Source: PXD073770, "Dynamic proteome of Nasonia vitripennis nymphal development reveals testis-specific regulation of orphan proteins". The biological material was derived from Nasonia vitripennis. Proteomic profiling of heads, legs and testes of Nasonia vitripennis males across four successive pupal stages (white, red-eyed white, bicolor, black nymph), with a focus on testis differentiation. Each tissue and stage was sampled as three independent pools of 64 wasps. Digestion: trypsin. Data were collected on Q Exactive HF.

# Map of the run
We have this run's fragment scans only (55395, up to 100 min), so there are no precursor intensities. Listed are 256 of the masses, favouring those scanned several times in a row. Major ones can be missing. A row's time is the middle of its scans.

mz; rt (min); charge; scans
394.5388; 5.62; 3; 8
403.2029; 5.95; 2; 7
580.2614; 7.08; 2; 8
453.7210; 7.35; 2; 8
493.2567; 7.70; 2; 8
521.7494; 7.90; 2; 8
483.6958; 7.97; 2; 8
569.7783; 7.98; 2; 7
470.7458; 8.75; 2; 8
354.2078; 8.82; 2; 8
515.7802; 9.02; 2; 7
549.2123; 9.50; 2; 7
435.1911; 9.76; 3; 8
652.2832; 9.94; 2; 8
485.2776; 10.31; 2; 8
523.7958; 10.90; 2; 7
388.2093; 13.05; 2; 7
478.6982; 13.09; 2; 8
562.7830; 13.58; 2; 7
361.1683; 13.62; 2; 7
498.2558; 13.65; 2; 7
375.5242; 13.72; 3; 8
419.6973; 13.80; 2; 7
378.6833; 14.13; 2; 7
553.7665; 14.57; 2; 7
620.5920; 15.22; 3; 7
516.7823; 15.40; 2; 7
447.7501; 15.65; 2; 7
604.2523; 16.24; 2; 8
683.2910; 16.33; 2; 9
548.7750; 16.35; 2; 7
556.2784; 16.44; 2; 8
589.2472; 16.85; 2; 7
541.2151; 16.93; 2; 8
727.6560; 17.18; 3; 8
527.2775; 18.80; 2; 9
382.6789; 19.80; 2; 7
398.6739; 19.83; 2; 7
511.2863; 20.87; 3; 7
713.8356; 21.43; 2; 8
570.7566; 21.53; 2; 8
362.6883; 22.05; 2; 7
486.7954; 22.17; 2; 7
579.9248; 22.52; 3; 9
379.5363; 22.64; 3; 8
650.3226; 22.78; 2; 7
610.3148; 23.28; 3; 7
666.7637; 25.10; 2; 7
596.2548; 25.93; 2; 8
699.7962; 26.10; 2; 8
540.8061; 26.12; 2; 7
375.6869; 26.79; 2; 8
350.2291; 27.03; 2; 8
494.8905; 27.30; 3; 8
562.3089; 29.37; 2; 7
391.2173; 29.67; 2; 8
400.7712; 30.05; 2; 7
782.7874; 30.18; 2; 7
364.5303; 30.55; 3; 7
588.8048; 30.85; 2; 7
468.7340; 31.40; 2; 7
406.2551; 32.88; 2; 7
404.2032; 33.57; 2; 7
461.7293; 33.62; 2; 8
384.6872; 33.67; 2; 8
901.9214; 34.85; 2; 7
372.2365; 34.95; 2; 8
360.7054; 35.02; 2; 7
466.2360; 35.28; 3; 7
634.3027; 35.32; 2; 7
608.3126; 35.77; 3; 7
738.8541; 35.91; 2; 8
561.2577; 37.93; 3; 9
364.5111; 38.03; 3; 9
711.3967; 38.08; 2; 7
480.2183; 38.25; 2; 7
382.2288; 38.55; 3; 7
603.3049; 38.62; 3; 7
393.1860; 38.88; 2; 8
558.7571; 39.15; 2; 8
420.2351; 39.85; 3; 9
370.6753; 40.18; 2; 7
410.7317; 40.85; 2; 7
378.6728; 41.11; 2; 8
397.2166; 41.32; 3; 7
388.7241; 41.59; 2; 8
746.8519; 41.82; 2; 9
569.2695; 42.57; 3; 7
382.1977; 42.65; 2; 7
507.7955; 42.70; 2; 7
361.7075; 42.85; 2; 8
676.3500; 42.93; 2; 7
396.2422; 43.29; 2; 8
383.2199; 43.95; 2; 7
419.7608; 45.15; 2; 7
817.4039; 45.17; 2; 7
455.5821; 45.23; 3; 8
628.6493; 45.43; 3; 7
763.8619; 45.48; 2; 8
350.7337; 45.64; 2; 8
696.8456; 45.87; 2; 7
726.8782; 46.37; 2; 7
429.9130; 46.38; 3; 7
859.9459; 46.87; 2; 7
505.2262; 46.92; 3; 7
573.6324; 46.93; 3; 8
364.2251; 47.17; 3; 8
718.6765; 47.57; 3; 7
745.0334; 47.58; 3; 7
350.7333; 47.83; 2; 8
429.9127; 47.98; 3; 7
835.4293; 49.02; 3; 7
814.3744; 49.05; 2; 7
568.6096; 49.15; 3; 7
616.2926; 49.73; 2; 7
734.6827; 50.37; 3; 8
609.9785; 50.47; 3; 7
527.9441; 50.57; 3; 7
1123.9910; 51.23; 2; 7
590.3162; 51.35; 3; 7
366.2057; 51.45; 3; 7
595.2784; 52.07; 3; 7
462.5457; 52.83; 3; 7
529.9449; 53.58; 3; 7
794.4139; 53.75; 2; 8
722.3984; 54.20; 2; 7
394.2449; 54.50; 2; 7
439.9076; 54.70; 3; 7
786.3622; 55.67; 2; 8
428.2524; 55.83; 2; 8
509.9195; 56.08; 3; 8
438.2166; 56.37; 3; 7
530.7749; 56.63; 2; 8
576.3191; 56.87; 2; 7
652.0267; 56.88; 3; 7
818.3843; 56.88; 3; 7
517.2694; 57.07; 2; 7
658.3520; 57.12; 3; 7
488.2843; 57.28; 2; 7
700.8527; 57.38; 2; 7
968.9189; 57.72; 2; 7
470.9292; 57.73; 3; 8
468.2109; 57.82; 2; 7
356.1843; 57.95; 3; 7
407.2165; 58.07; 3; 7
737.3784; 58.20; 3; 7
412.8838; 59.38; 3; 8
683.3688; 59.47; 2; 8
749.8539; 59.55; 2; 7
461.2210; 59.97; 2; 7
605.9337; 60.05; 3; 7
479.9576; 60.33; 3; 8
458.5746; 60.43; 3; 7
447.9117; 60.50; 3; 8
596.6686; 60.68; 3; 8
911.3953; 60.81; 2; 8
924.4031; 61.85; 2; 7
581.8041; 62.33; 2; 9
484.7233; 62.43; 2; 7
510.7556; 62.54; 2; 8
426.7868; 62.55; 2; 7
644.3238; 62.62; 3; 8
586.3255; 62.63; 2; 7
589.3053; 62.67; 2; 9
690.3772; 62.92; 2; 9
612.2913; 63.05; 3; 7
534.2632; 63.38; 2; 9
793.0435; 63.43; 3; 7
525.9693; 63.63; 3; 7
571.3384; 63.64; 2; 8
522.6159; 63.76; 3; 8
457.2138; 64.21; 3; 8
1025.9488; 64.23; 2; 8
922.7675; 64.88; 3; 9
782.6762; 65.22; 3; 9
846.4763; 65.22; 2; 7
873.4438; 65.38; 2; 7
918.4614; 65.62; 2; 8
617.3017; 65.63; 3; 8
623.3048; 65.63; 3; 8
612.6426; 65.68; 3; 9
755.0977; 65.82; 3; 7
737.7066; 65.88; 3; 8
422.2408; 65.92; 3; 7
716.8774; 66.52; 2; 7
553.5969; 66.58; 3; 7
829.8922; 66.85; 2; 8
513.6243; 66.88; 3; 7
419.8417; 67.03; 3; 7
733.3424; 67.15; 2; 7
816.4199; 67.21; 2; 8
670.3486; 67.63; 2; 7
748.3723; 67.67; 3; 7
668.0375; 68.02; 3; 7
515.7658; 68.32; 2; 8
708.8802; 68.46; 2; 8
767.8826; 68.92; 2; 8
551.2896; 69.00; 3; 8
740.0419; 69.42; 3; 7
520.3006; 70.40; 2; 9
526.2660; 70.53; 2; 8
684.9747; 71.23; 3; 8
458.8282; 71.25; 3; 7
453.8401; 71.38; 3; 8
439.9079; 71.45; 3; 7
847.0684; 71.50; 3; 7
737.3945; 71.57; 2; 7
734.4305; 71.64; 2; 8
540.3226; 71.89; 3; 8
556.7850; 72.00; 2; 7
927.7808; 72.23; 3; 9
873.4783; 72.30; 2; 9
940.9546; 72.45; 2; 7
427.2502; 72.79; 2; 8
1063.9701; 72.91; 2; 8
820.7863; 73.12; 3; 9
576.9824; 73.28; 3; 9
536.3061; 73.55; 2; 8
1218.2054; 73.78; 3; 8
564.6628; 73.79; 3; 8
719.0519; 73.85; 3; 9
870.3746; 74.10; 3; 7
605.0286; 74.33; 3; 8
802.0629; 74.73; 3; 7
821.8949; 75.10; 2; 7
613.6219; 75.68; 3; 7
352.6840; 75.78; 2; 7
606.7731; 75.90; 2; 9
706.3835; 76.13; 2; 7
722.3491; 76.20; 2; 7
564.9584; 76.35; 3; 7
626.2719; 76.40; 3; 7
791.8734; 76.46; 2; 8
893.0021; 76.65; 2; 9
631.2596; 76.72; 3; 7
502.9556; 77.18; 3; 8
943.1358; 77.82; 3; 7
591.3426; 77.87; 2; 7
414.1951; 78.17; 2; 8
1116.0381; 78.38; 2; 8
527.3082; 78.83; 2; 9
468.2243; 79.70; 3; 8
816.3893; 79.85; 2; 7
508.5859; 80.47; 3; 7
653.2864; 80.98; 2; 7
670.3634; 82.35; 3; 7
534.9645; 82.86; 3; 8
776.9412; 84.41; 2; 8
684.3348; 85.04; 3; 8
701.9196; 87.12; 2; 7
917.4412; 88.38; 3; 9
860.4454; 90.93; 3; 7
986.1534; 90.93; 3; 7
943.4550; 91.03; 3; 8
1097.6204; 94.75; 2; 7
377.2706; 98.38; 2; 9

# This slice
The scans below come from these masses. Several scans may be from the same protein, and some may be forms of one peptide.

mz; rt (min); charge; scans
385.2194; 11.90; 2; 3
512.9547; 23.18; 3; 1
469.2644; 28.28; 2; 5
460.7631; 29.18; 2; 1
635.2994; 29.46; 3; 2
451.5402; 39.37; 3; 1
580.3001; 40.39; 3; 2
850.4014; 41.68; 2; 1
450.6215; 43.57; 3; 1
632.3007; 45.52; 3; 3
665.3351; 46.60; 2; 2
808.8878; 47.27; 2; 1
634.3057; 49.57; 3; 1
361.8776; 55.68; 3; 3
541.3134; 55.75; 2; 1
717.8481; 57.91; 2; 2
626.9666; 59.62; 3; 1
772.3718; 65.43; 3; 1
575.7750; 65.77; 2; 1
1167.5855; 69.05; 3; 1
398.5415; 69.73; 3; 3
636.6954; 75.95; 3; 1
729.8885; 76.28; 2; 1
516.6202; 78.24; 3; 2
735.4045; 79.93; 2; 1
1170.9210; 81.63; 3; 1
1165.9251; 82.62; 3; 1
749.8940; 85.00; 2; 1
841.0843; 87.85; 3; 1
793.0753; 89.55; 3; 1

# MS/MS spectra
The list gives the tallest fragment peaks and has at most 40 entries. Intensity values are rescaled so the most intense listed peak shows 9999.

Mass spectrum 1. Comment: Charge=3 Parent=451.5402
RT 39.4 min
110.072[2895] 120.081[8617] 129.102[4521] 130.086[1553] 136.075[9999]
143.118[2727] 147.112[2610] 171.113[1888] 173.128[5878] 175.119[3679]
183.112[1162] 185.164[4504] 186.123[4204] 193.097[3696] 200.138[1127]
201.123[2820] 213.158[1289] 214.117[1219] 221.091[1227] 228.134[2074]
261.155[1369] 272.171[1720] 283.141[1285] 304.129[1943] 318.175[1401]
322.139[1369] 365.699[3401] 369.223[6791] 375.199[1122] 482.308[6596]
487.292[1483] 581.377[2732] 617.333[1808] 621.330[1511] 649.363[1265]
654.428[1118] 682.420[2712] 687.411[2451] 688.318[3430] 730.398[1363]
Peak assignments: no assignments
Rank 1: not identified
A peptide near this m/z would explain some peaks: GYTVLPPR, 2+, precursor 451.76. Ions: y1 175.119, b2 221.091, y2 272.171, b3 322.139, y3 369.223, y4 482.308, y5 581.377, y6 682.420

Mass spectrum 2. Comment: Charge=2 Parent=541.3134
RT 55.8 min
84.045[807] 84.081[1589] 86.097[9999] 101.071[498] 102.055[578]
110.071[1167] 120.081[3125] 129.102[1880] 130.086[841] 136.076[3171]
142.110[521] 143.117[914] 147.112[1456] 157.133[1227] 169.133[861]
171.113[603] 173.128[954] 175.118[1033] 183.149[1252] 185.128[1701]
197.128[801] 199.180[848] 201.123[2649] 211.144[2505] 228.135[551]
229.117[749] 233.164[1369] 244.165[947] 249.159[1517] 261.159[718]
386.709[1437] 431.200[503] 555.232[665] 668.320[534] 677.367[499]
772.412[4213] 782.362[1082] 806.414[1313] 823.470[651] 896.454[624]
Peak assignments:
ion	m/z
y1 +R	175.118
y6	772.412
y6(2+)	386.709
b2 +LP	211.144
a2	183.149
imm Q-NH3	84.045
imm L/I	86.097
imm Q	101.071
Rank 1: LPVPLQVC[Carbamidomethyl]R 0.90

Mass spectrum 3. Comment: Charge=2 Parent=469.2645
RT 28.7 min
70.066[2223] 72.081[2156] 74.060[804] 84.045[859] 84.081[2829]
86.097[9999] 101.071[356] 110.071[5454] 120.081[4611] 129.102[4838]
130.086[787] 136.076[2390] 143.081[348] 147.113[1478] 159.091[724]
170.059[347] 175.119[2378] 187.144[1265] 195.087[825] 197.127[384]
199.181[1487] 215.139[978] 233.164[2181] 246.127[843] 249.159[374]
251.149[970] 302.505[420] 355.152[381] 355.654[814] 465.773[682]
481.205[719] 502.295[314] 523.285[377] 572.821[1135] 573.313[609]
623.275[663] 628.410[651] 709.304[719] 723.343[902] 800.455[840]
Peak assignments:
ion	m/z
y1 +R	175.119
y5	628.410
y7 +GD	800.455
b2 +HG	195.087
imm L/I	86.097
imm H	110.071
Rank 1: HGDLLLNR 0.98

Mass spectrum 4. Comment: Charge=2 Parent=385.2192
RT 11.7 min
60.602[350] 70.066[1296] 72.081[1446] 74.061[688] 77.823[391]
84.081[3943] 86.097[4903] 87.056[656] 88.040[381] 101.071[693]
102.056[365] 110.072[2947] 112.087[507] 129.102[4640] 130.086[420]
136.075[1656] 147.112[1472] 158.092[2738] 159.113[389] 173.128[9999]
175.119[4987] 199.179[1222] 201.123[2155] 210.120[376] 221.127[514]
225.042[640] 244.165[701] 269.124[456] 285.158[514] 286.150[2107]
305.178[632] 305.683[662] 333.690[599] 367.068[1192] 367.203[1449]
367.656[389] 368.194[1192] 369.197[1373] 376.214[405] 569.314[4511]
Peak assignments: no assignments
Rank 1: unassigned

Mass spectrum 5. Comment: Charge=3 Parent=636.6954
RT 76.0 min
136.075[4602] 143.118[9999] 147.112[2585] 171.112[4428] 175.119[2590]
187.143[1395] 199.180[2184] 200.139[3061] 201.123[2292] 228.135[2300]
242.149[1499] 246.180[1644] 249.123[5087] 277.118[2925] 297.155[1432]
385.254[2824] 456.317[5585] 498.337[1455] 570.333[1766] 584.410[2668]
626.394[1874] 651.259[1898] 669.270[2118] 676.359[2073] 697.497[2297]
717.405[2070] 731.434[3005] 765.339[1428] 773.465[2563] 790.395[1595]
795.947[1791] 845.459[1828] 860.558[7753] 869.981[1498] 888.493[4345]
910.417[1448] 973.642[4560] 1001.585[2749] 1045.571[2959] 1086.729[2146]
Peak assignments:
ion	m/z
y1 +K	147.112
y2 +V	246.180
y4 +PI	456.317
y5 +K	584.410
y6 +I	697.497
y7 +Y	860.558
y8 +I	973.642
y9 +L	1086.729
y14(2+)	795.947
b2 +AV	171.112
a2	143.118
FE-CO internal	249.123
FE internal	277.118
imm Y	136.075
Rank 1: AVFEGSC[Carbamidomethyl]ALIYIKPIVK 0.99
Looks chimeric with: AHQC[Carbamidomethyl]ATIQLDFQLPIR, 3+, precursor 637.67. Ions: y1 175.119, y3 385.254, y4 498.337, y5 626.394, y6 773.465, y7 888.493, b8 910.417

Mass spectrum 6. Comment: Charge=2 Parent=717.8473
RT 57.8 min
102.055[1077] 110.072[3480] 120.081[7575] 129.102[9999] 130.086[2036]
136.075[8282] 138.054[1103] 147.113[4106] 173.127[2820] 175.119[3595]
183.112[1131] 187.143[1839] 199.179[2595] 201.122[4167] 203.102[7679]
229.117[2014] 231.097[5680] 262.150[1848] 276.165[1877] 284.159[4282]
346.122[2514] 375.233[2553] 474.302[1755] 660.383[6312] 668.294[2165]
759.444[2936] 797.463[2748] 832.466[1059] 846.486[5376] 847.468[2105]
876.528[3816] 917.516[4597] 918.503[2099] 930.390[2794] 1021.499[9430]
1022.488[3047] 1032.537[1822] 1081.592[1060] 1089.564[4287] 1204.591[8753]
Peak assignments:
ion	m/z
y1 +R	175.119
y2 +T	276.165
y3 +V	375.233
y4 +V	474.302
y5 +W	660.383
y6 +V	759.444
y7 +S	846.486
y8 +A	917.516
y9 +D	1032.537
y10 +G	1089.564
y11 +D	1204.591
b2 +TE	231.097
b3 +D	346.122
a2	203.102
VT-CO internal	173.127
VT-H2O internal	183.112
VT internal	201.122
imm E	102.055
Rank 1: TEDGDASVWVVTR 0.99

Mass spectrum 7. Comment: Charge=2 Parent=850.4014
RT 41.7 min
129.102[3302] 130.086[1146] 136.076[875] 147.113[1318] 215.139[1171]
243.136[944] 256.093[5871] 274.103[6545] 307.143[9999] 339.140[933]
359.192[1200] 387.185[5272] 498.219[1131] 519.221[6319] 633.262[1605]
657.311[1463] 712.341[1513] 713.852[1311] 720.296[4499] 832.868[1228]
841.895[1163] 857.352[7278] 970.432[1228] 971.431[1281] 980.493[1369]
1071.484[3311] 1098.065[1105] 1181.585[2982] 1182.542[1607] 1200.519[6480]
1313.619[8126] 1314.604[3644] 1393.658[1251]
Peak assignments:
ion	m/z
y1 +K	147.113
y2 +C[Carbamidomethyl]	307.143
y4 +PD	519.221
y5 +N	633.262
y6 +S	720.296
y7 +H	857.352
y8 +L	970.432
y9 +T	1071.484
y10 +E	1200.519
y11 +L	1313.619
y11(2+)	657.311
y12(2+) +I	713.852
b3 +GSE	274.103
b4 +I	387.185
b9	980.493
b11 +SN	1181.585
b13 +PD	1393.658
y1-H2O	129.102
y1-NH3	130.086
b3-H2O	256.093
b7-H2O	712.341
a4	359.192
precursor-NH3(2+)	841.895
TL internal	215.139
HSN internal	339.140
y8 isotope	971.431
Rank 1: GSEILETLHSNPDC[Carbamidomethyl]K 0.99

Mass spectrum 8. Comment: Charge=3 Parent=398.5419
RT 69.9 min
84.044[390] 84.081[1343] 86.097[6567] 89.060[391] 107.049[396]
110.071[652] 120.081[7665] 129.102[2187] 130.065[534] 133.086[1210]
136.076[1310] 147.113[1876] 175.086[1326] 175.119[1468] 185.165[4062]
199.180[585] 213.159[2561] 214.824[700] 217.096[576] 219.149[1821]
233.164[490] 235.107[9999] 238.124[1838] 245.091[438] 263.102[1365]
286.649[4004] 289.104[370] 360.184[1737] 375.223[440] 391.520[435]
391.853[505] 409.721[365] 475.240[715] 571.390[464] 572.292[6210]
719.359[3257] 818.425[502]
Peak assignments:
ion	m/z
y1 +R	175.119
y3 +HY	475.240
y3(2+)	238.124
y4 +P	572.292
y4(2+)	286.649
y5 +F	719.359
y5(2+)	360.184
y6 +V	818.425
y6(2+)	409.721
b2 +DF	263.102
b2-H2O	245.091
a2	235.107
LV-CO internal	185.165
LV internal	213.159
imm L/I	86.097
imm H	110.071
imm F	120.081
imm Y	136.076
Rank 1: DFLVFPHYR 0.99

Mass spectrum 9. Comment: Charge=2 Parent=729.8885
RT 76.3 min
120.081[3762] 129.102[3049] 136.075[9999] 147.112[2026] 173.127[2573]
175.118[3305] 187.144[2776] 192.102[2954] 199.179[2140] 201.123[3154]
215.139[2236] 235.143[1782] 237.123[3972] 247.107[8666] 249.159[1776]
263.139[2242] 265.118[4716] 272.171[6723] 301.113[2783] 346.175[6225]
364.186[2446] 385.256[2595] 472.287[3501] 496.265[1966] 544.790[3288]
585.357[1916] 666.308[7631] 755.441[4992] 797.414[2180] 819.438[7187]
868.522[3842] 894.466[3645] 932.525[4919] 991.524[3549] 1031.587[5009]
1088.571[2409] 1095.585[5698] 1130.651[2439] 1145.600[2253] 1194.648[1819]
Peak assignments:
ion	m/z
y1 +R	175.118
y2 +P	272.171
y3 +L	385.256
y4 +S	472.287
y7 +SM[Oxidation]I	819.438
y8 +L	932.525
y9 +Y	1095.585
y10 +V	1194.648
b2 +YT	265.118
b3 +V	364.186
y7-CH4SO	755.441
y8-CH4SO	868.522
y9-CH4SO	1031.587
y10-CH4SO	1130.651
b2-H2O	247.107
b3-H2O	346.175
a2	237.123
TV-CO internal	173.127
TV internal	201.123
VY-CO internal	235.143
VY internal	263.139
imm Y	136.075
Rank 1: YTVYLSM[Oxidation]ISLPR 0.99

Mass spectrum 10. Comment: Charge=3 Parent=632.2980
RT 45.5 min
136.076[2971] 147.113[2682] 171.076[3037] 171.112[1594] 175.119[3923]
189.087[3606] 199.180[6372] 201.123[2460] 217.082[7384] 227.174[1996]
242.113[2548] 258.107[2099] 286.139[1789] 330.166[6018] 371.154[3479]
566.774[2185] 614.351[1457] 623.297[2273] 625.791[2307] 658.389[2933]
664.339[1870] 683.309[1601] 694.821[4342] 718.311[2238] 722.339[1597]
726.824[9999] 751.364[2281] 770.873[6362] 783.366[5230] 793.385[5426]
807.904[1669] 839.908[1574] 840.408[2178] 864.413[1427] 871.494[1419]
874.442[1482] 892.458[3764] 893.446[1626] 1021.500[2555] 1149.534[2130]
Peak assignments:
ion	m/z
y1 +K	147.113
y7	874.442
y10(2+) +NFD	625.791
y11(2+) +D	683.309
y12(2+) +S	726.824
y13(2+) +I	783.366
y14(2+) +L	839.908
b2 +TD	217.082
b3 +L	330.166
b10	1149.534
y4-NH3(2+)	242.113
y12-CH4SO(2+)	694.821
y12-NH3(2+)	718.311
y13-CH4SO(2+)	751.364
y14-CH4SO(2+)	807.904
a2	189.087
y14(2+) isotope	840.408
Rank 1: TDLISDNFDKVM[Oxidation]ESHK 0.99

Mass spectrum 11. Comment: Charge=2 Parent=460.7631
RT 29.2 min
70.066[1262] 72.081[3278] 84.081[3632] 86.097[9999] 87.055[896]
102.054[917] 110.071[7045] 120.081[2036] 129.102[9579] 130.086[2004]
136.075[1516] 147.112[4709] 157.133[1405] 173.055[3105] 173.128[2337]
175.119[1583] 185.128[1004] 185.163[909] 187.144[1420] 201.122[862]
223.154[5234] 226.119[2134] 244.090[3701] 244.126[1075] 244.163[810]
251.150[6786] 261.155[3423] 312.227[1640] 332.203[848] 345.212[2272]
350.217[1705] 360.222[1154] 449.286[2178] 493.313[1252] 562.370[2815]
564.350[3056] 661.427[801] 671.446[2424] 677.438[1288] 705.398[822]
Peak assignments:
ion	m/z
y1 +K	147.112
y4 +AFK	493.313
y5 +A	564.350
y6 +L	677.438
b2 +DG	173.055
b3 +A	244.090
y1-H2O	129.102
y1-NH3	130.086
imm K-NH3	84.081
imm L/I	86.097
imm F	120.081
Rank 1: DGALAAFKK 0.99
Looks chimeric with: HLVVLVNK, 2+, precursor 461.30. Ions: b2 251.150, y2 261.155, b3 350.217, y3 360.222, b4 449.286, b5 562.370, y6 671.446

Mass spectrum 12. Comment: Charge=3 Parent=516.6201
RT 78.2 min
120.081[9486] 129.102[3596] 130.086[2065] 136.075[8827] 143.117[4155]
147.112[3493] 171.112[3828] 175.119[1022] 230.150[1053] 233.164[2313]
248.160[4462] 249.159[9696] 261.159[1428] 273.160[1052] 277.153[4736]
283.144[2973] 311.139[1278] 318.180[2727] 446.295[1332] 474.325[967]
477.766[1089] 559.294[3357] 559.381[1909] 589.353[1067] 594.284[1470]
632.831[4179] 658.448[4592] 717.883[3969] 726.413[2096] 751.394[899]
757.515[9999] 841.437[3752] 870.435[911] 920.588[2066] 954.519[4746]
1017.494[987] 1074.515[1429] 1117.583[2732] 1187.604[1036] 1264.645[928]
Peak assignments:
ion	m/z
y1 +K	147.112
y2 +T	248.160
y4 +LI	474.325
y5 +D	589.353
y6 +H	726.413
y7 +D	841.437
y8 +L	954.519
y8(2+)	477.766
y9 +Y	1117.583
y9(2+)	559.294
y10 +F	1264.645
y10(2+)	632.831
y12(2+) +GL	717.883
b2 +IG	171.112
b9	1074.515
b10 +L	1187.604
y1-H2O	129.102
y1-NH3	130.086
y2-H2O	230.150
a2	143.117
LF-CO internal	233.164
YL-CO internal	249.159
LF internal	261.159
YL internal	277.153
FY-CO internal	283.144
FY internal	311.139
GLF internal	318.180
imm F	120.081
imm Y	136.075
Rank 1: IGLFYLDHDLITK 0.99

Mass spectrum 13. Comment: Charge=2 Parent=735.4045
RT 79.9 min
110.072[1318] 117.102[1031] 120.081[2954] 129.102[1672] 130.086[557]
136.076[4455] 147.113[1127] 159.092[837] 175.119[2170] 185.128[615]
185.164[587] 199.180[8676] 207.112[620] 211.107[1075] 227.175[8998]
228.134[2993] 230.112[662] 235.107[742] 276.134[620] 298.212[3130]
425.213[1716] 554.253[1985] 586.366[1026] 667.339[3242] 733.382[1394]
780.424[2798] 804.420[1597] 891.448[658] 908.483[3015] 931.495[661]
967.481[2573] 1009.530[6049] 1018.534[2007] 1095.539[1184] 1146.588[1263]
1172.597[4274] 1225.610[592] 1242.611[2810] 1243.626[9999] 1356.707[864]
Peak assignments:
ion	m/z
y1 +R	175.119
y3 +SY	425.213
y4 +E	554.253
y5 +L	667.339
y6 +L	780.424
y7 +Q	908.483
y8 +T	1009.530
y9 +Y	1172.597
y10 +A	1243.626
y11 +L	1356.707
b2 +IL	227.175
b3 +A	298.212
y7-NH3	891.448
y10-H2O	1225.610
a2	199.180
LA internal	185.128
AY-CO internal	207.112
TQ internal	230.112
AY internal	235.107
imm Y	136.076
Rank 1: ILAYTQLLESYR 0.99

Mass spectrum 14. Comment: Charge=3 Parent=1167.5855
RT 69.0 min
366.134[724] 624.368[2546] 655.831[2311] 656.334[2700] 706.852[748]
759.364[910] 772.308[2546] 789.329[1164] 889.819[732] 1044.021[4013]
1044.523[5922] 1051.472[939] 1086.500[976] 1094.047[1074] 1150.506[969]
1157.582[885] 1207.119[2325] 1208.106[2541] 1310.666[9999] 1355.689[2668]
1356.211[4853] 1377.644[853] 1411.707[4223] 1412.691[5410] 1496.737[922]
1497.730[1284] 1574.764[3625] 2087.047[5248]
Peak assignments: no assignments
Rank 1: no peptide assigned

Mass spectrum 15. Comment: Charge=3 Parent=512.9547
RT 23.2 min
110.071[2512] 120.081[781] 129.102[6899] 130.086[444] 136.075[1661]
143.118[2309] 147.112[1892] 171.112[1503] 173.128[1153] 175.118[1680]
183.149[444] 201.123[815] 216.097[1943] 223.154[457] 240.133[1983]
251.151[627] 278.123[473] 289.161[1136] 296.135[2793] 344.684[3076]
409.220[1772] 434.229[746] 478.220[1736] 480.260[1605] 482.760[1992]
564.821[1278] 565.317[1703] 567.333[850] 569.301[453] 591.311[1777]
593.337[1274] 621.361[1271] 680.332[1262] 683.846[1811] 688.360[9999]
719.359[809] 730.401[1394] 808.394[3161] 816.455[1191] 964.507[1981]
Peak assignments:
ion	m/z
y1 +R	175.118
y4 +ESS	478.220
y5 +L	591.311
y6 +P	688.360
y6(2+)	344.684
y7 +K	816.455
y10(2+) +ALQ	564.821
y11(2+) +I	621.361
b3 +ASH	296.135
b4 +I	409.220
b5 +A	480.260
b6 +L	593.337
b3-H2O	278.123
HI-CO internal	223.154
HI internal	251.151
imm H	110.071
Rank 1: ASHIALQKPLESSR 0.99

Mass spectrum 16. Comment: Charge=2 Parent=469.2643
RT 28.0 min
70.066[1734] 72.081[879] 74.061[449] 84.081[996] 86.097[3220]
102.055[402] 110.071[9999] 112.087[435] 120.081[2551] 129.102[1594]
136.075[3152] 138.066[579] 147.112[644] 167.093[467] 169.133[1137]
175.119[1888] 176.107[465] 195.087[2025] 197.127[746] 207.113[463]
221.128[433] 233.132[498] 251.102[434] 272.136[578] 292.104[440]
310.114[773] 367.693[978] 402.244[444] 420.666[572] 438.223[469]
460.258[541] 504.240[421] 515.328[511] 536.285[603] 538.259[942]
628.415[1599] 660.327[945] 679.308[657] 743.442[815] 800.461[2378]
Same precursor as scan 3. Shared peaks include scan 3's b2, y1, y5 and y7.
Peak assignments:
ion	m/z
y1 +R	175.119
y3 +LN	402.244
y4 +L	515.328
y5 +L	628.415
y6 +D	743.442
y7 +G	800.461
b2 +HG	195.087
b3 +D	310.114
b5 +LL	536.285
y2-NH3	272.136
b3-H2O	292.104
a2	167.093
precursor-H2O(2+)	460.258
imm L/I	86.097
imm H	110.071
imm R-NH3	112.087
Rank 1: HGDLLLNR 0.99

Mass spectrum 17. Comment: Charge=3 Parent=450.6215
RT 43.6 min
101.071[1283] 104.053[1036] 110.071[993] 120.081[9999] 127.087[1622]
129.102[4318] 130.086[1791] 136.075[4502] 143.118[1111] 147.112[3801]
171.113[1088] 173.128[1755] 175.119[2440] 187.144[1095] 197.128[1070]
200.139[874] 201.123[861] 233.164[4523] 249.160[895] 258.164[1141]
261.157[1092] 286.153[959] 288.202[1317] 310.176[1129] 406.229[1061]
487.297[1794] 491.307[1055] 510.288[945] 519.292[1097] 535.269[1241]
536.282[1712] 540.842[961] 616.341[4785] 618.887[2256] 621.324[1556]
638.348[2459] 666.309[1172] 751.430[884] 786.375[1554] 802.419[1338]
Peak assignments:
ion	m/z
y1 +K	147.112
y9(2+)	491.307
y10(2+) +V	540.842
y12(2+) +GV	618.887
b2 +LG	171.113
y1-H2O	129.102
y1-NH3	130.086
a2	143.118
imm Q	101.071
Rank 1: LGVVTGPKPLLQK 0.90

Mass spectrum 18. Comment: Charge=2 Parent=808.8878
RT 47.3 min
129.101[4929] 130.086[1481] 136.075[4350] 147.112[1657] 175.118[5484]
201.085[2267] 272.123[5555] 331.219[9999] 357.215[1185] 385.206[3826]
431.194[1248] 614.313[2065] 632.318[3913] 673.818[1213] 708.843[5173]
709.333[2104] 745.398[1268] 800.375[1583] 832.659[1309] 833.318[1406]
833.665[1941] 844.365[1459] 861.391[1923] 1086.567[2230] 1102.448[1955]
Peak assignments:
ion	m/z
y1 +R	175.118
y2 +R	331.219
y4 +WD	632.318
y7 +GGD	861.391
y12(2+)	708.843
b2 +AE	201.085
b3 +A	272.123
b4 +L	385.206
y4-H2O	614.313
y7-NH3	844.365
y9-NH3	1102.448
precursor-NH3(2+)	800.375
Rank 1: AEALIEEGGDWDRR 0.99

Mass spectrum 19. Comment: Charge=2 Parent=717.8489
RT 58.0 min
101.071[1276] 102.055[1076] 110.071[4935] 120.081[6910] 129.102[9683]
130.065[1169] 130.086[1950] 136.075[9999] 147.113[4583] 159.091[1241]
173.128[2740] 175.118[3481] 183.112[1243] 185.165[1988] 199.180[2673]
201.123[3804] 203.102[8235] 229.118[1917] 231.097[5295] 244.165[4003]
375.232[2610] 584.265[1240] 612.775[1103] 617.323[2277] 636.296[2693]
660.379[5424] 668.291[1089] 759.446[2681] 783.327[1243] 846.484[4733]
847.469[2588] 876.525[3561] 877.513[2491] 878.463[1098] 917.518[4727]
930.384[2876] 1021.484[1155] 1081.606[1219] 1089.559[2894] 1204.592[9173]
The same precursor as scan 6 and at about the same time. The peaks in common include scan 6's y1, y3, y5, y6, y7, y8, y10 and y11.
Peak assignments:
ion	m/z
y1 +R	175.118
y3 +VT	375.232
y5 +WV	660.379
y6 +V	759.446
y7 +S	846.484
y8 +A	917.518
y10 +GD	1089.559
y11 +D	1204.592
b2 +TE	231.097
a2	203.102
imm E	102.055
imm W	159.091
Rank 1: TEDGDASVWVVTR 0.99

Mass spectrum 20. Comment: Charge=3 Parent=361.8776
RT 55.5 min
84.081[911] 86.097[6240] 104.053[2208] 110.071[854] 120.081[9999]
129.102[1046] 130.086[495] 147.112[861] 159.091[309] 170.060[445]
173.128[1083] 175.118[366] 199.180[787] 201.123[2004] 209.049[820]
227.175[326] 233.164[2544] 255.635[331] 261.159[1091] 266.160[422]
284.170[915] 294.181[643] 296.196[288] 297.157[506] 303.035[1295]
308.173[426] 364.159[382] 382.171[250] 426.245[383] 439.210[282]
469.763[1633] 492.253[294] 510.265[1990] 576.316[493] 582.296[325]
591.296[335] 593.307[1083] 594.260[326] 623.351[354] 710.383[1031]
Peak assignments:
ion	m/z
y1 +K	147.112
y2 +H	284.170
y4 +PE	510.265
y4(2+)	255.635
y5 +L	623.351
y6 +S	710.383
b2 +FL	261.159
y1-H2O	129.102
y1-NH3	130.086
y2-H2O	266.160
y4-H2O	492.253
a2	233.164
LS-CO internal	173.128
LL-CO internal	199.180
LS internal	201.123
LL internal	227.175
PEH internal	364.159
imm K-NH3	84.081
imm L/I	86.097
imm H	110.071
imm F	120.081
Rank 1: FLLSLPEHK 0.99

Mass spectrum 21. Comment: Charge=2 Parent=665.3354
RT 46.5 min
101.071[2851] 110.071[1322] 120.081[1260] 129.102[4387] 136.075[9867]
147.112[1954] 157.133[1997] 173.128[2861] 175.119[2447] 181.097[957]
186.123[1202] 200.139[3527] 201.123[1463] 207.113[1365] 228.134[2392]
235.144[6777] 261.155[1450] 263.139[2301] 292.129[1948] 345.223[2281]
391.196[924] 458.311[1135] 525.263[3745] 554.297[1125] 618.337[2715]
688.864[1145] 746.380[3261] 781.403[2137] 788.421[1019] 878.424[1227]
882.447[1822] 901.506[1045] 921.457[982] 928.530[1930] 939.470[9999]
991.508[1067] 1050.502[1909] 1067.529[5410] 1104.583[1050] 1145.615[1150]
Peak assignments:
ion	m/z
y1 +R	175.119
y3 +AV	345.223
y4 +I	458.311
y5 +C[Carbamidomethyl]	618.337
y6 +Y	781.403
y7 +T	882.447
y8 +G	939.470
y9 +Q	1067.529
b2 +VY	263.139
b3 +Q	391.196
y8-H2O	921.457
y9-NH3	1050.502
y9-H2O(2+)	525.263
a2	235.144
YQ internal	292.129
imm Q	101.071
imm Y	136.075
Rank 1: VYQGTYC[Carbamidomethyl]IAVR 0.99

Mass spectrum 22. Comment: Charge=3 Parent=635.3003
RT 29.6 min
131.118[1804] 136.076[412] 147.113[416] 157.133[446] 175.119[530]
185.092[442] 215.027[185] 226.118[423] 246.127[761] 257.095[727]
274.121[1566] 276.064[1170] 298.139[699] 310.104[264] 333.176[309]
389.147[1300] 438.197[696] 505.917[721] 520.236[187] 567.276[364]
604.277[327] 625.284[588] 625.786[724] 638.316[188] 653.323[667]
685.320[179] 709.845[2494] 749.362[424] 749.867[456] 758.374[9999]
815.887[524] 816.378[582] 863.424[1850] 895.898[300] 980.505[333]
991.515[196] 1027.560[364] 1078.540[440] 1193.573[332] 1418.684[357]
Peak assignments:
ion	m/z
y1 +K	147.113
y3 +GE	333.176
y5 +SF	567.276
y6 +A	638.316
y8 +PQ	863.424
y9 +K	991.515
y10 +S	1078.540
y11 +D	1193.573
y13 +PQ	1418.684
y13(2+)	709.845
y14(2+) +P	758.374
y14(3+)	505.917
y15(2+) +D	815.887
y16(2+) +C[Carbamidomethyl]	895.898
b2 +LC[Carbamidomethyl]	274.121
b3 +D	389.147
y14-H2O(2+)	749.362
y14-NH3(2+)	749.867
b11-NH3(2+)	625.284
a2	246.127
PQ internal	226.118
C[Carbamidomethyl]D internal	276.064
DPPQ internal	438.197
PPQDSK internal	653.323
b11-NH3(2+) isotope	625.786
Rank 1: LC[Carbamidomethyl]DPPQDSKPQASFGEK 0.99

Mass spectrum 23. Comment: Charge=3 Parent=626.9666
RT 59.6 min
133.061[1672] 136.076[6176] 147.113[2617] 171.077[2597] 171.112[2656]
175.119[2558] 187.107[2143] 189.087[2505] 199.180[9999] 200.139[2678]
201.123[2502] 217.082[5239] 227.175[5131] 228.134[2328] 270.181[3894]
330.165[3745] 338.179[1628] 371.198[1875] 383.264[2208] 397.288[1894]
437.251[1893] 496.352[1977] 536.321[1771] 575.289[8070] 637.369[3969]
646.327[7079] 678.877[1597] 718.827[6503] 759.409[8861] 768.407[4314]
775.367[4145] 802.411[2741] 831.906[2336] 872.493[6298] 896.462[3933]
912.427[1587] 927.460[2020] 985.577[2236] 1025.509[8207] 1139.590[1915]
Against scan 10, this peptide measures about 15.99 Da lighter. Recurring here: scan 10's b2, b3 and y1. Moved by the same mass, divided by the ion's charge: that scan's y12(2+) to 718.827, y13(2+) to 775.367, y14(2+) to 831.906.
Peak assignments:
ion	m/z
y1 +K	147.113
y3 +SH	371.198
y12(2+)	718.827
y13(2+) +I	775.367
y14(2+) +L	831.906
b2 +TD	217.082
b3 +L	330.165
a2	189.087
Rank 1: TDLISDNFDKVMESHK 0.90
Looks chimeric with: ILEQMTVVYR, 2+, precursor 626.34. Ions: y1 175.119, b2 227.175, y2 338.179, y3 437.251, y4 536.321, y5 637.369, y6 768.407, y7 896.462, y8 1025.509

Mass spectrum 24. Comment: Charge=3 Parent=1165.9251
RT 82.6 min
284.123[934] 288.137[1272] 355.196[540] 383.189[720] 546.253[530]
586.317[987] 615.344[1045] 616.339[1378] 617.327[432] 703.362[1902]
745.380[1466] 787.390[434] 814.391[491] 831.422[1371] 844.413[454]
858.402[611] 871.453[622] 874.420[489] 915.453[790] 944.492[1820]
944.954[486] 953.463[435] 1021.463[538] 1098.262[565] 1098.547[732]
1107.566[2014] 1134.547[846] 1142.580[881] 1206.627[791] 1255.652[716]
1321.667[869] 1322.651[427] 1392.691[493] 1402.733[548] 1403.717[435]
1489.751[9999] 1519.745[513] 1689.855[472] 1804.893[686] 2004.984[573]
Peak assignments:
ion	m/z
y6	616.339
y7 +S	703.362
y8 +Q	831.422
y9 +L	944.492
y10 +Y	1107.566
y11 +V	1206.627
y12 +D	1321.667
y13 +A	1392.691
y14 +P	1489.751
y14(2+)	745.380
b3 +MGV	288.137
b8	858.402
b9 +Y	1021.463
b10 +L	1134.547
b13 +KQE	1519.745
b15 +GI	1689.855
b16 +D	1804.893
b17(2+) +T	953.463
b18 +V	2004.984
y8-NH3	814.391
b17-NH3(2+)	944.954
PAD internal	284.123
VPAD internal	383.189
PADVY internal	546.253
Rank 1: MGVVNDLEYLKQEGIDTVPADVYLQSPDSVAK picked at isotope +2 0.99

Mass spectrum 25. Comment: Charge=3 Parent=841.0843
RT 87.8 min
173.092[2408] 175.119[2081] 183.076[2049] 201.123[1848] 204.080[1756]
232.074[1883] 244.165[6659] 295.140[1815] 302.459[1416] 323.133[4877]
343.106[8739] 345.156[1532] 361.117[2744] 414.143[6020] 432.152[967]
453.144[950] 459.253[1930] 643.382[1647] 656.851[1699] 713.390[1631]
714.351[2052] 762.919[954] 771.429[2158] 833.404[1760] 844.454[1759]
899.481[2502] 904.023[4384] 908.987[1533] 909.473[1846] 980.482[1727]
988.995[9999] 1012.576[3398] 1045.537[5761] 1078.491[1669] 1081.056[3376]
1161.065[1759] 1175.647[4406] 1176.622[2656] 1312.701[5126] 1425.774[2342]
Peak assignments:
ion	m/z
y2 +PK	244.165
y4 +TN	459.253
y6 +AI	643.382
y7 +Q	771.429
y8 +Q	899.481
y9 +L	1012.576
y10 +Y	1175.647
y11 +H	1312.701
y11(2+)	656.851
y12 +L	1425.774
y12(2+)	713.390
y13(2+) +V	762.919
y14(2+) +Y	844.454
y15(2+) +E	908.987
y16(2+) +C[Carbamidomethyl]	988.995
y17(2+) +L	1045.537
y18(2+) +A	1081.056
y19(2+) +C[Carbamidomethyl]	1161.065
b3 +EAC[Carbamidomethyl]	361.117
b4 +A	432.152
y16-NH3(2+)	980.482
b2-H2O	183.076
b3-H2O	343.106
b4-H2O	414.143
a2	173.092
AC[Carbamidomethyl]-CO internal	204.080
AC[Carbamidomethyl] internal	232.074
C[Carbamidomethyl]AL internal	345.156
C[Carbamidomethyl]EY internal	453.144
Rank 1: EAC[Carbamidomethyl]ALC[Carbamidomethyl]EYVLHYLQQAITNPK 0.90

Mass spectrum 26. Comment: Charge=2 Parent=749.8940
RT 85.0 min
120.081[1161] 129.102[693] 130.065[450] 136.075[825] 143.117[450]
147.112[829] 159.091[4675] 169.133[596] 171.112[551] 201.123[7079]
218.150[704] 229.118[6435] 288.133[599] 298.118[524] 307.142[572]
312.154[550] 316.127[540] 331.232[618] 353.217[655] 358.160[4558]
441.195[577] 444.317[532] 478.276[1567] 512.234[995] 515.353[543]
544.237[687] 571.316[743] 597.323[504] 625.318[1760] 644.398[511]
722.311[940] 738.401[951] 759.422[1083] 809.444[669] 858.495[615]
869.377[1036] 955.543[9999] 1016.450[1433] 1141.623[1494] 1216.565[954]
Peak assignments:
ion	m/z
y1 +K	147.112
y2 +A	218.150
y3 +L	331.232
y4 +L	444.317
y5 +A	515.353
y6 +E	644.398
y7 +D	759.422
y8 +V	858.495
y9 +P	955.543
y9(2+)	478.276
y10 +W	1141.623
y10(2+)	571.316
b2 +DL	229.118
b3 +E	358.160
b4 +W	544.237
y1-H2O	129.102
a2	201.123
EW-CO internal	288.133
EW-H2O internal	298.118
PVD internal	312.154
EW internal	316.127
PVDE internal	441.195
PVDEA internal	512.234
PVDEAL internal	625.318
imm W	159.091
Rank 1: DLEWPVDEALLAK 0.99

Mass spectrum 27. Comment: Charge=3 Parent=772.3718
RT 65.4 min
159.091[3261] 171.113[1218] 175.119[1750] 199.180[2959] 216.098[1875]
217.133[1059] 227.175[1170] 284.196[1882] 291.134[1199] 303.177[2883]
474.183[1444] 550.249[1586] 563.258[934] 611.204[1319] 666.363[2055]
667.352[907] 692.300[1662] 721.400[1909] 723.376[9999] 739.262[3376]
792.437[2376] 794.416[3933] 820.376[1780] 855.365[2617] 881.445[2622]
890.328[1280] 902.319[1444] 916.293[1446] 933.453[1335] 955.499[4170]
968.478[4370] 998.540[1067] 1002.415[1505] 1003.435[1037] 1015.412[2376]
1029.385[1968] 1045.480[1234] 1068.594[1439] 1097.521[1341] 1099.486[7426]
Peak assignments:
ion	m/z
y1 +R	175.119
y4 +EVC[Carbamidomethyl]	563.258
y5 +E	692.300
y6 +Y	855.365
y8 +PF	1099.486
y8(2+)	550.249
b2 +LL	227.175
b9	998.540
a2	199.180
Rank 1: LLDTIKAENM[Oxidation]APFYEEVC[Carbamidomethyl]R 0.90

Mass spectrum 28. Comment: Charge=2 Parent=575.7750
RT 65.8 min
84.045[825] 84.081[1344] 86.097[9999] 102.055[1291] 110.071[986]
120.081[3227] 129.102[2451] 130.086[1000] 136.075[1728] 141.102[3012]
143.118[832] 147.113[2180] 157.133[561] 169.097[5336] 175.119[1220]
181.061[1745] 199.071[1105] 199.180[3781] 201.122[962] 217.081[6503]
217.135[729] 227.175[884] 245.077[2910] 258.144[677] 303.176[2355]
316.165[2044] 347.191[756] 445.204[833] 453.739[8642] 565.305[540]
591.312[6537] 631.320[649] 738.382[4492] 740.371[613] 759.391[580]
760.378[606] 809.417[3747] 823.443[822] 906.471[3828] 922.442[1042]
Peak assignments:
ion	m/z
y1 +K	147.113
y3 +AE	347.191
y5 +PF	591.312
y6 +F	738.382
y7 +A	809.417
y8 +P	906.471
y8(2+)	453.739
b2 +DE	245.077
y1-H2O	129.102
y1-NH3	130.086
y2-H2O	258.144
a2	217.081
PA-CO internal	141.102
PA internal	169.097
PAF internal	316.165
EPAF internal	445.204
PAFPFA internal	631.320
imm E-H2O	84.045
imm K-NH3	84.081
imm E	102.055
imm F	120.081
Rank 1: DEPAFPFAEK 0.99

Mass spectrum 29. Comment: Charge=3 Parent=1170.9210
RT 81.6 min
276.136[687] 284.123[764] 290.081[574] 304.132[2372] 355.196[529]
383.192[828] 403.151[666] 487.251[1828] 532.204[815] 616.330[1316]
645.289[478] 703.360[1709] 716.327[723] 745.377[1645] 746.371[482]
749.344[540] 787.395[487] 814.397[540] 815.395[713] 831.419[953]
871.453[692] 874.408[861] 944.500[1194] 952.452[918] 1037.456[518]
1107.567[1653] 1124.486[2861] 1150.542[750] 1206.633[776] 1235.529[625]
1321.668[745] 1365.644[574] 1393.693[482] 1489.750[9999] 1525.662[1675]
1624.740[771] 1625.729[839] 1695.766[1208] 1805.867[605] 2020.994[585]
Peak assignments:
ion	m/z
y6	616.330
y7 +S	703.360
y8 +Q	831.419
y9 +L	944.500
y10 +Y	1107.567
y11 +V	1206.633
y12 +D	1321.668
y14 +PA	1489.750
y14(2+)	745.377
b3 +M[Oxidation]GV	304.132
b9	1037.456
b10 +L	1150.542
b18	2020.994
y8-NH3	814.397
b17-H2O(2+)	952.452
a3	276.136
PAD internal	284.123
VPAD internal	383.192
y8-NH3 isotope	815.395
Rank 1: M[Oxidation]GVVNDLEYLKQEGIDTVPADVYLQSPDSVAK picked at isotope +1 0.90

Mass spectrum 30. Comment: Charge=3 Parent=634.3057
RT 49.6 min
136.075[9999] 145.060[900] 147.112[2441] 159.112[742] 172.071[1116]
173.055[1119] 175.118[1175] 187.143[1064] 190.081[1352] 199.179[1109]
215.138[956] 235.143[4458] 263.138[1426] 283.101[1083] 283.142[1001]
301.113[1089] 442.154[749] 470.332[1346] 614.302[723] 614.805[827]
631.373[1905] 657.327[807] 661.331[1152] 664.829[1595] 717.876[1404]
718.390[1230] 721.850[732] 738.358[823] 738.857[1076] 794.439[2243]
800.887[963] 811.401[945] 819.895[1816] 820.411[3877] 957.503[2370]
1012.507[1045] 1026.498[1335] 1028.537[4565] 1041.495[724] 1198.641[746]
Peak assignments:
ion	m/z
y1 +K	147.112
y6	631.373
y7 +Y	794.439
y8 +Y	957.503
y9 +A	1028.537
y11 +GI	1198.641
y13(2+) +ED	721.850
y15(2+) +SA	800.887
b2 +DG	173.055
b3 +Q	301.113
b3-H2O	283.101
b5-NH3	442.154
a2	145.060
imm Y	136.075
Rank 1: DGQSAEDGIAYYGEGLKK 0.99

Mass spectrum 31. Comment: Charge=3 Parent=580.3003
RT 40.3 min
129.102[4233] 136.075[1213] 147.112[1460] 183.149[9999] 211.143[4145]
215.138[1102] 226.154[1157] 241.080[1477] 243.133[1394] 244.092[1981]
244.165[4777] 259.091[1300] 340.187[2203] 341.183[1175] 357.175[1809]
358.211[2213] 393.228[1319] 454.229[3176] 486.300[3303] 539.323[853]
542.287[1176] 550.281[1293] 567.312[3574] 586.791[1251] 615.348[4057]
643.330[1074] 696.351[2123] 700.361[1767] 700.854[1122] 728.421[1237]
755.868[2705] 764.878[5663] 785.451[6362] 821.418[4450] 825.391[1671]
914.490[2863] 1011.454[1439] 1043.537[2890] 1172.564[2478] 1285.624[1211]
Peak assignments:
ion	m/z
y1 +K	147.112
y2 +P	244.165
y3 +N	358.211
y4 +K	486.300
y5 +E	615.348
y6 +L	728.421
y7 +G	785.451
y7(2+)	393.228
y8 +E	914.490
y9 +E	1043.537
y10 +E	1172.564
y10(2+)	586.791
y11(2+) +L	643.330
y12(2+) +N	700.361
y13(2+) +E	764.878
y14(2+) +L	821.418
b2 +PL	211.143
b3 +E	340.187
b4 +N	454.229
b5 +L	567.312
b6 +E	696.351
b7 +E	825.391
b9 +EG	1011.454
y1-H2O	129.102
y2-H2O	226.154
y3-NH3	341.183
y13-H2O(2+)	755.868
b5-NH3	550.281
a2	183.149
LE-CO internal	215.138
EE-H2O internal	241.080
LE internal	243.133
EN internal	244.092
EE internal	259.091
LEN internal	357.175
Rank 1: PLENLEEEGLEKNPK 0.99

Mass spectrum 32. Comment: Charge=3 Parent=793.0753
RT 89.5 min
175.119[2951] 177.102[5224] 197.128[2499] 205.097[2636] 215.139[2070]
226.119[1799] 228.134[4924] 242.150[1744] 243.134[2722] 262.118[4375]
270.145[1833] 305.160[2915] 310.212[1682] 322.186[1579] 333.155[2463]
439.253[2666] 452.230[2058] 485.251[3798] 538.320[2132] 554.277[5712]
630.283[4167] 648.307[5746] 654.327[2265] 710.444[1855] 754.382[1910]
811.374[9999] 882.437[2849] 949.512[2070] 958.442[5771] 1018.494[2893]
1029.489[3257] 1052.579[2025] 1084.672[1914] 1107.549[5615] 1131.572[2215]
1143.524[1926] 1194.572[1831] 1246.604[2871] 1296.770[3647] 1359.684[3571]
Peak assignments:
ion	m/z
y5	654.327
y7 +EV	882.437
y9 +PQ	1107.549
y9(2+)	554.277
y10 +S	1194.572
b2 +EL	243.134
b6	710.444
a2	215.139
Rank 1: ELIQLLLNDMSPQEVC[Carbamidomethyl]AYIK 0.90
Looks chimeric with: GFGAFPVLEVLDLTYNNLHEK, 3+, precursor 792.75. Ions: b2 205.097, b3 262.118, b4 333.155, y6 754.382, y8 1018.494, y9 1131.572, y10 1246.604, y11 1359.684

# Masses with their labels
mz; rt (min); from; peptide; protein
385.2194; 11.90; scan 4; unknown; -
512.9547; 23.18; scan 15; ASHIALQKPLESSR; Fasciclin-3 (A0A7M7QMX3)
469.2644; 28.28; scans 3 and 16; HGDLLLNR; 26S proteasome non-ATPase regulatory subunit 6 (A0A7M7LK01)
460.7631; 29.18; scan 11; DGALAAFKK; 26S proteasome non-ATPase regulatory subunit 6 (A0A7M7LK01)
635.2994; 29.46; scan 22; LC[Carbamidomethyl]DPPQDSKPQASFGEK; Uncharacterized protein (A0A7M7G8H0)
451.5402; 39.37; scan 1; unknown; -
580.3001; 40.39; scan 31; PLENLEEEGLEKNPK; 26S proteasome non-ATPase regulatory subunit 6 (A0A7M7LK01)
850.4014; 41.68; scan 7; GSEILETLHSNPDC[Carbamidomethyl]K; 26S proteasome non-ATPase regulatory subunit 6 (A0A7M7LK01)
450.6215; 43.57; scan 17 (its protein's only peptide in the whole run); LGVVTGPKPLLQK; Aminotransferase class I/classII large domain-containing protein (A0A7M7QAB3) (rests on one peptide)
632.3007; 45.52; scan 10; TDLISDNFDKVM[Oxidation]ESHK; Short-chain dehydrogenase (A0A7M7TBH7)
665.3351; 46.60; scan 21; VYQGTYC[Carbamidomethyl]IAVR; 26S proteasome non-ATPase regulatory subunit 6 (A0A7M7LK01)
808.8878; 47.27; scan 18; AEALIEEGGDWDRR; 26S proteasome non-ATPase regulatory subunit 6 (A0A7M7LK01)
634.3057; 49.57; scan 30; DGQSAEDGIAYYGEGLKK; Fasciclin-3 (A0A7M7QMX3)
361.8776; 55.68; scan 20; FLLSLPEHK; 26S proteasome non-ATPase regulatory subunit 6 (A0A7M7LK01)
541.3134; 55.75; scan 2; LPVPLQVC[Carbamidomethyl]R; Fasciclin-3 (A0A7M7QMX3)
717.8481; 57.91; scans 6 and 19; TEDGDASVWVVTR; Short-chain dehydrogenase (A0A7M7TBH7)
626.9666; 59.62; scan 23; TDLISDNFDKVMESHK; Short-chain dehydrogenase (A0A7M7TBH7)
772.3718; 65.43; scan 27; LLDTIKAENM[Oxidation]APFYEEVC[Carbamidomethyl]R; 26S proteasome non-ATPase regulatory subunit 6 (A0A7M7LK01)
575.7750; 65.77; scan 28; DEPAFPFAEK; Short-chain dehydrogenase (A0A7M7TBH7)
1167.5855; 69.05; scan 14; unknown; -
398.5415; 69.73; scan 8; DFLVFPHYR; 26S proteasome non-ATPase regulatory subunit 6 (A0A7M7LK01)
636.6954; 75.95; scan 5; AVFEGSC[Carbamidomethyl]ALIYIKPIVK; Uncharacterized protein (A0A7M7G8H0)
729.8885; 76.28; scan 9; YTVYLSM[Oxidation]ISLPR; 26S proteasome non-ATPase regulatory subunit 6 (A0A7M7LK01)
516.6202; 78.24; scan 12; IGLFYLDHDLITK; 26S proteasome non-ATPase regulatory subunit 6 (A0A7M7LK01)
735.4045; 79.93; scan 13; ILAYTQLLESYR; 26S proteasome non-ATPase regulatory subunit 6 (A0A7M7LK01)
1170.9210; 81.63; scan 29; M[Oxidation]GVVNDLEYLKQEGIDTVPADVYLQSPDSVAK picked at isotope +1; Short-chain dehydrogenase (A0A7M7TBH7)
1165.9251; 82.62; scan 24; MGVVNDLEYLKQEGIDTVPADVYLQSPDSVAK picked at isotope +2; Short-chain dehydrogenase (A0A7M7TBH7)
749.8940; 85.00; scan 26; DLEWPVDEALLAK; 26S proteasome non-ATPase regulatory subunit 6 (A0A7M7LK01)
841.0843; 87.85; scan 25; EAC[Carbamidomethyl]ALC[Carbamidomethyl]EYVLHYLQQAITNPK; Uncharacterized protein (A0A7M7G8H0)
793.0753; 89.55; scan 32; ELIQLLLNDMSPQEVC[Carbamidomethyl]AYIK; Uncharacterized protein (A0A7M7G8H0)

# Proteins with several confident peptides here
- Scans 2, 15 and 30: 3 peptides of Fasciclin-3 (A0A7M7QMX3). These scans cover residues 55-63, 76-93 and 219-232 of its 538 residues.
- Scans 3, 7, 8, 9, 11, 12, 13, 16, 18, 20, 21, 26, 27 and 31: 13 peptides of 26S proteasome non-ATPase regulatory subunit 6 (100123673, A0A7M7LK01). These scans cover residues 2-16, 24-32, 41-72, 118-126, 147-159, 164-177, 182-192, 222-233, 243-257, 285-293, 301-312 and 372-379 of its 389 residues.
- Scans 5, 22, 25 and 32: 4 peptides of Uncharacterized protein (100119722, A0A7M7G8H0). These scans cover residues 103-119, 584-620 and 633-653 of its 1113 residues.
- Scans 6, 10, 19, 23, 24, 28 and 29: 4 peptides of Short-chain dehydrogenase (A0A7M7TBH7). These scans cover residues 76-91, 198-229 and 237-259 of its 266 residues.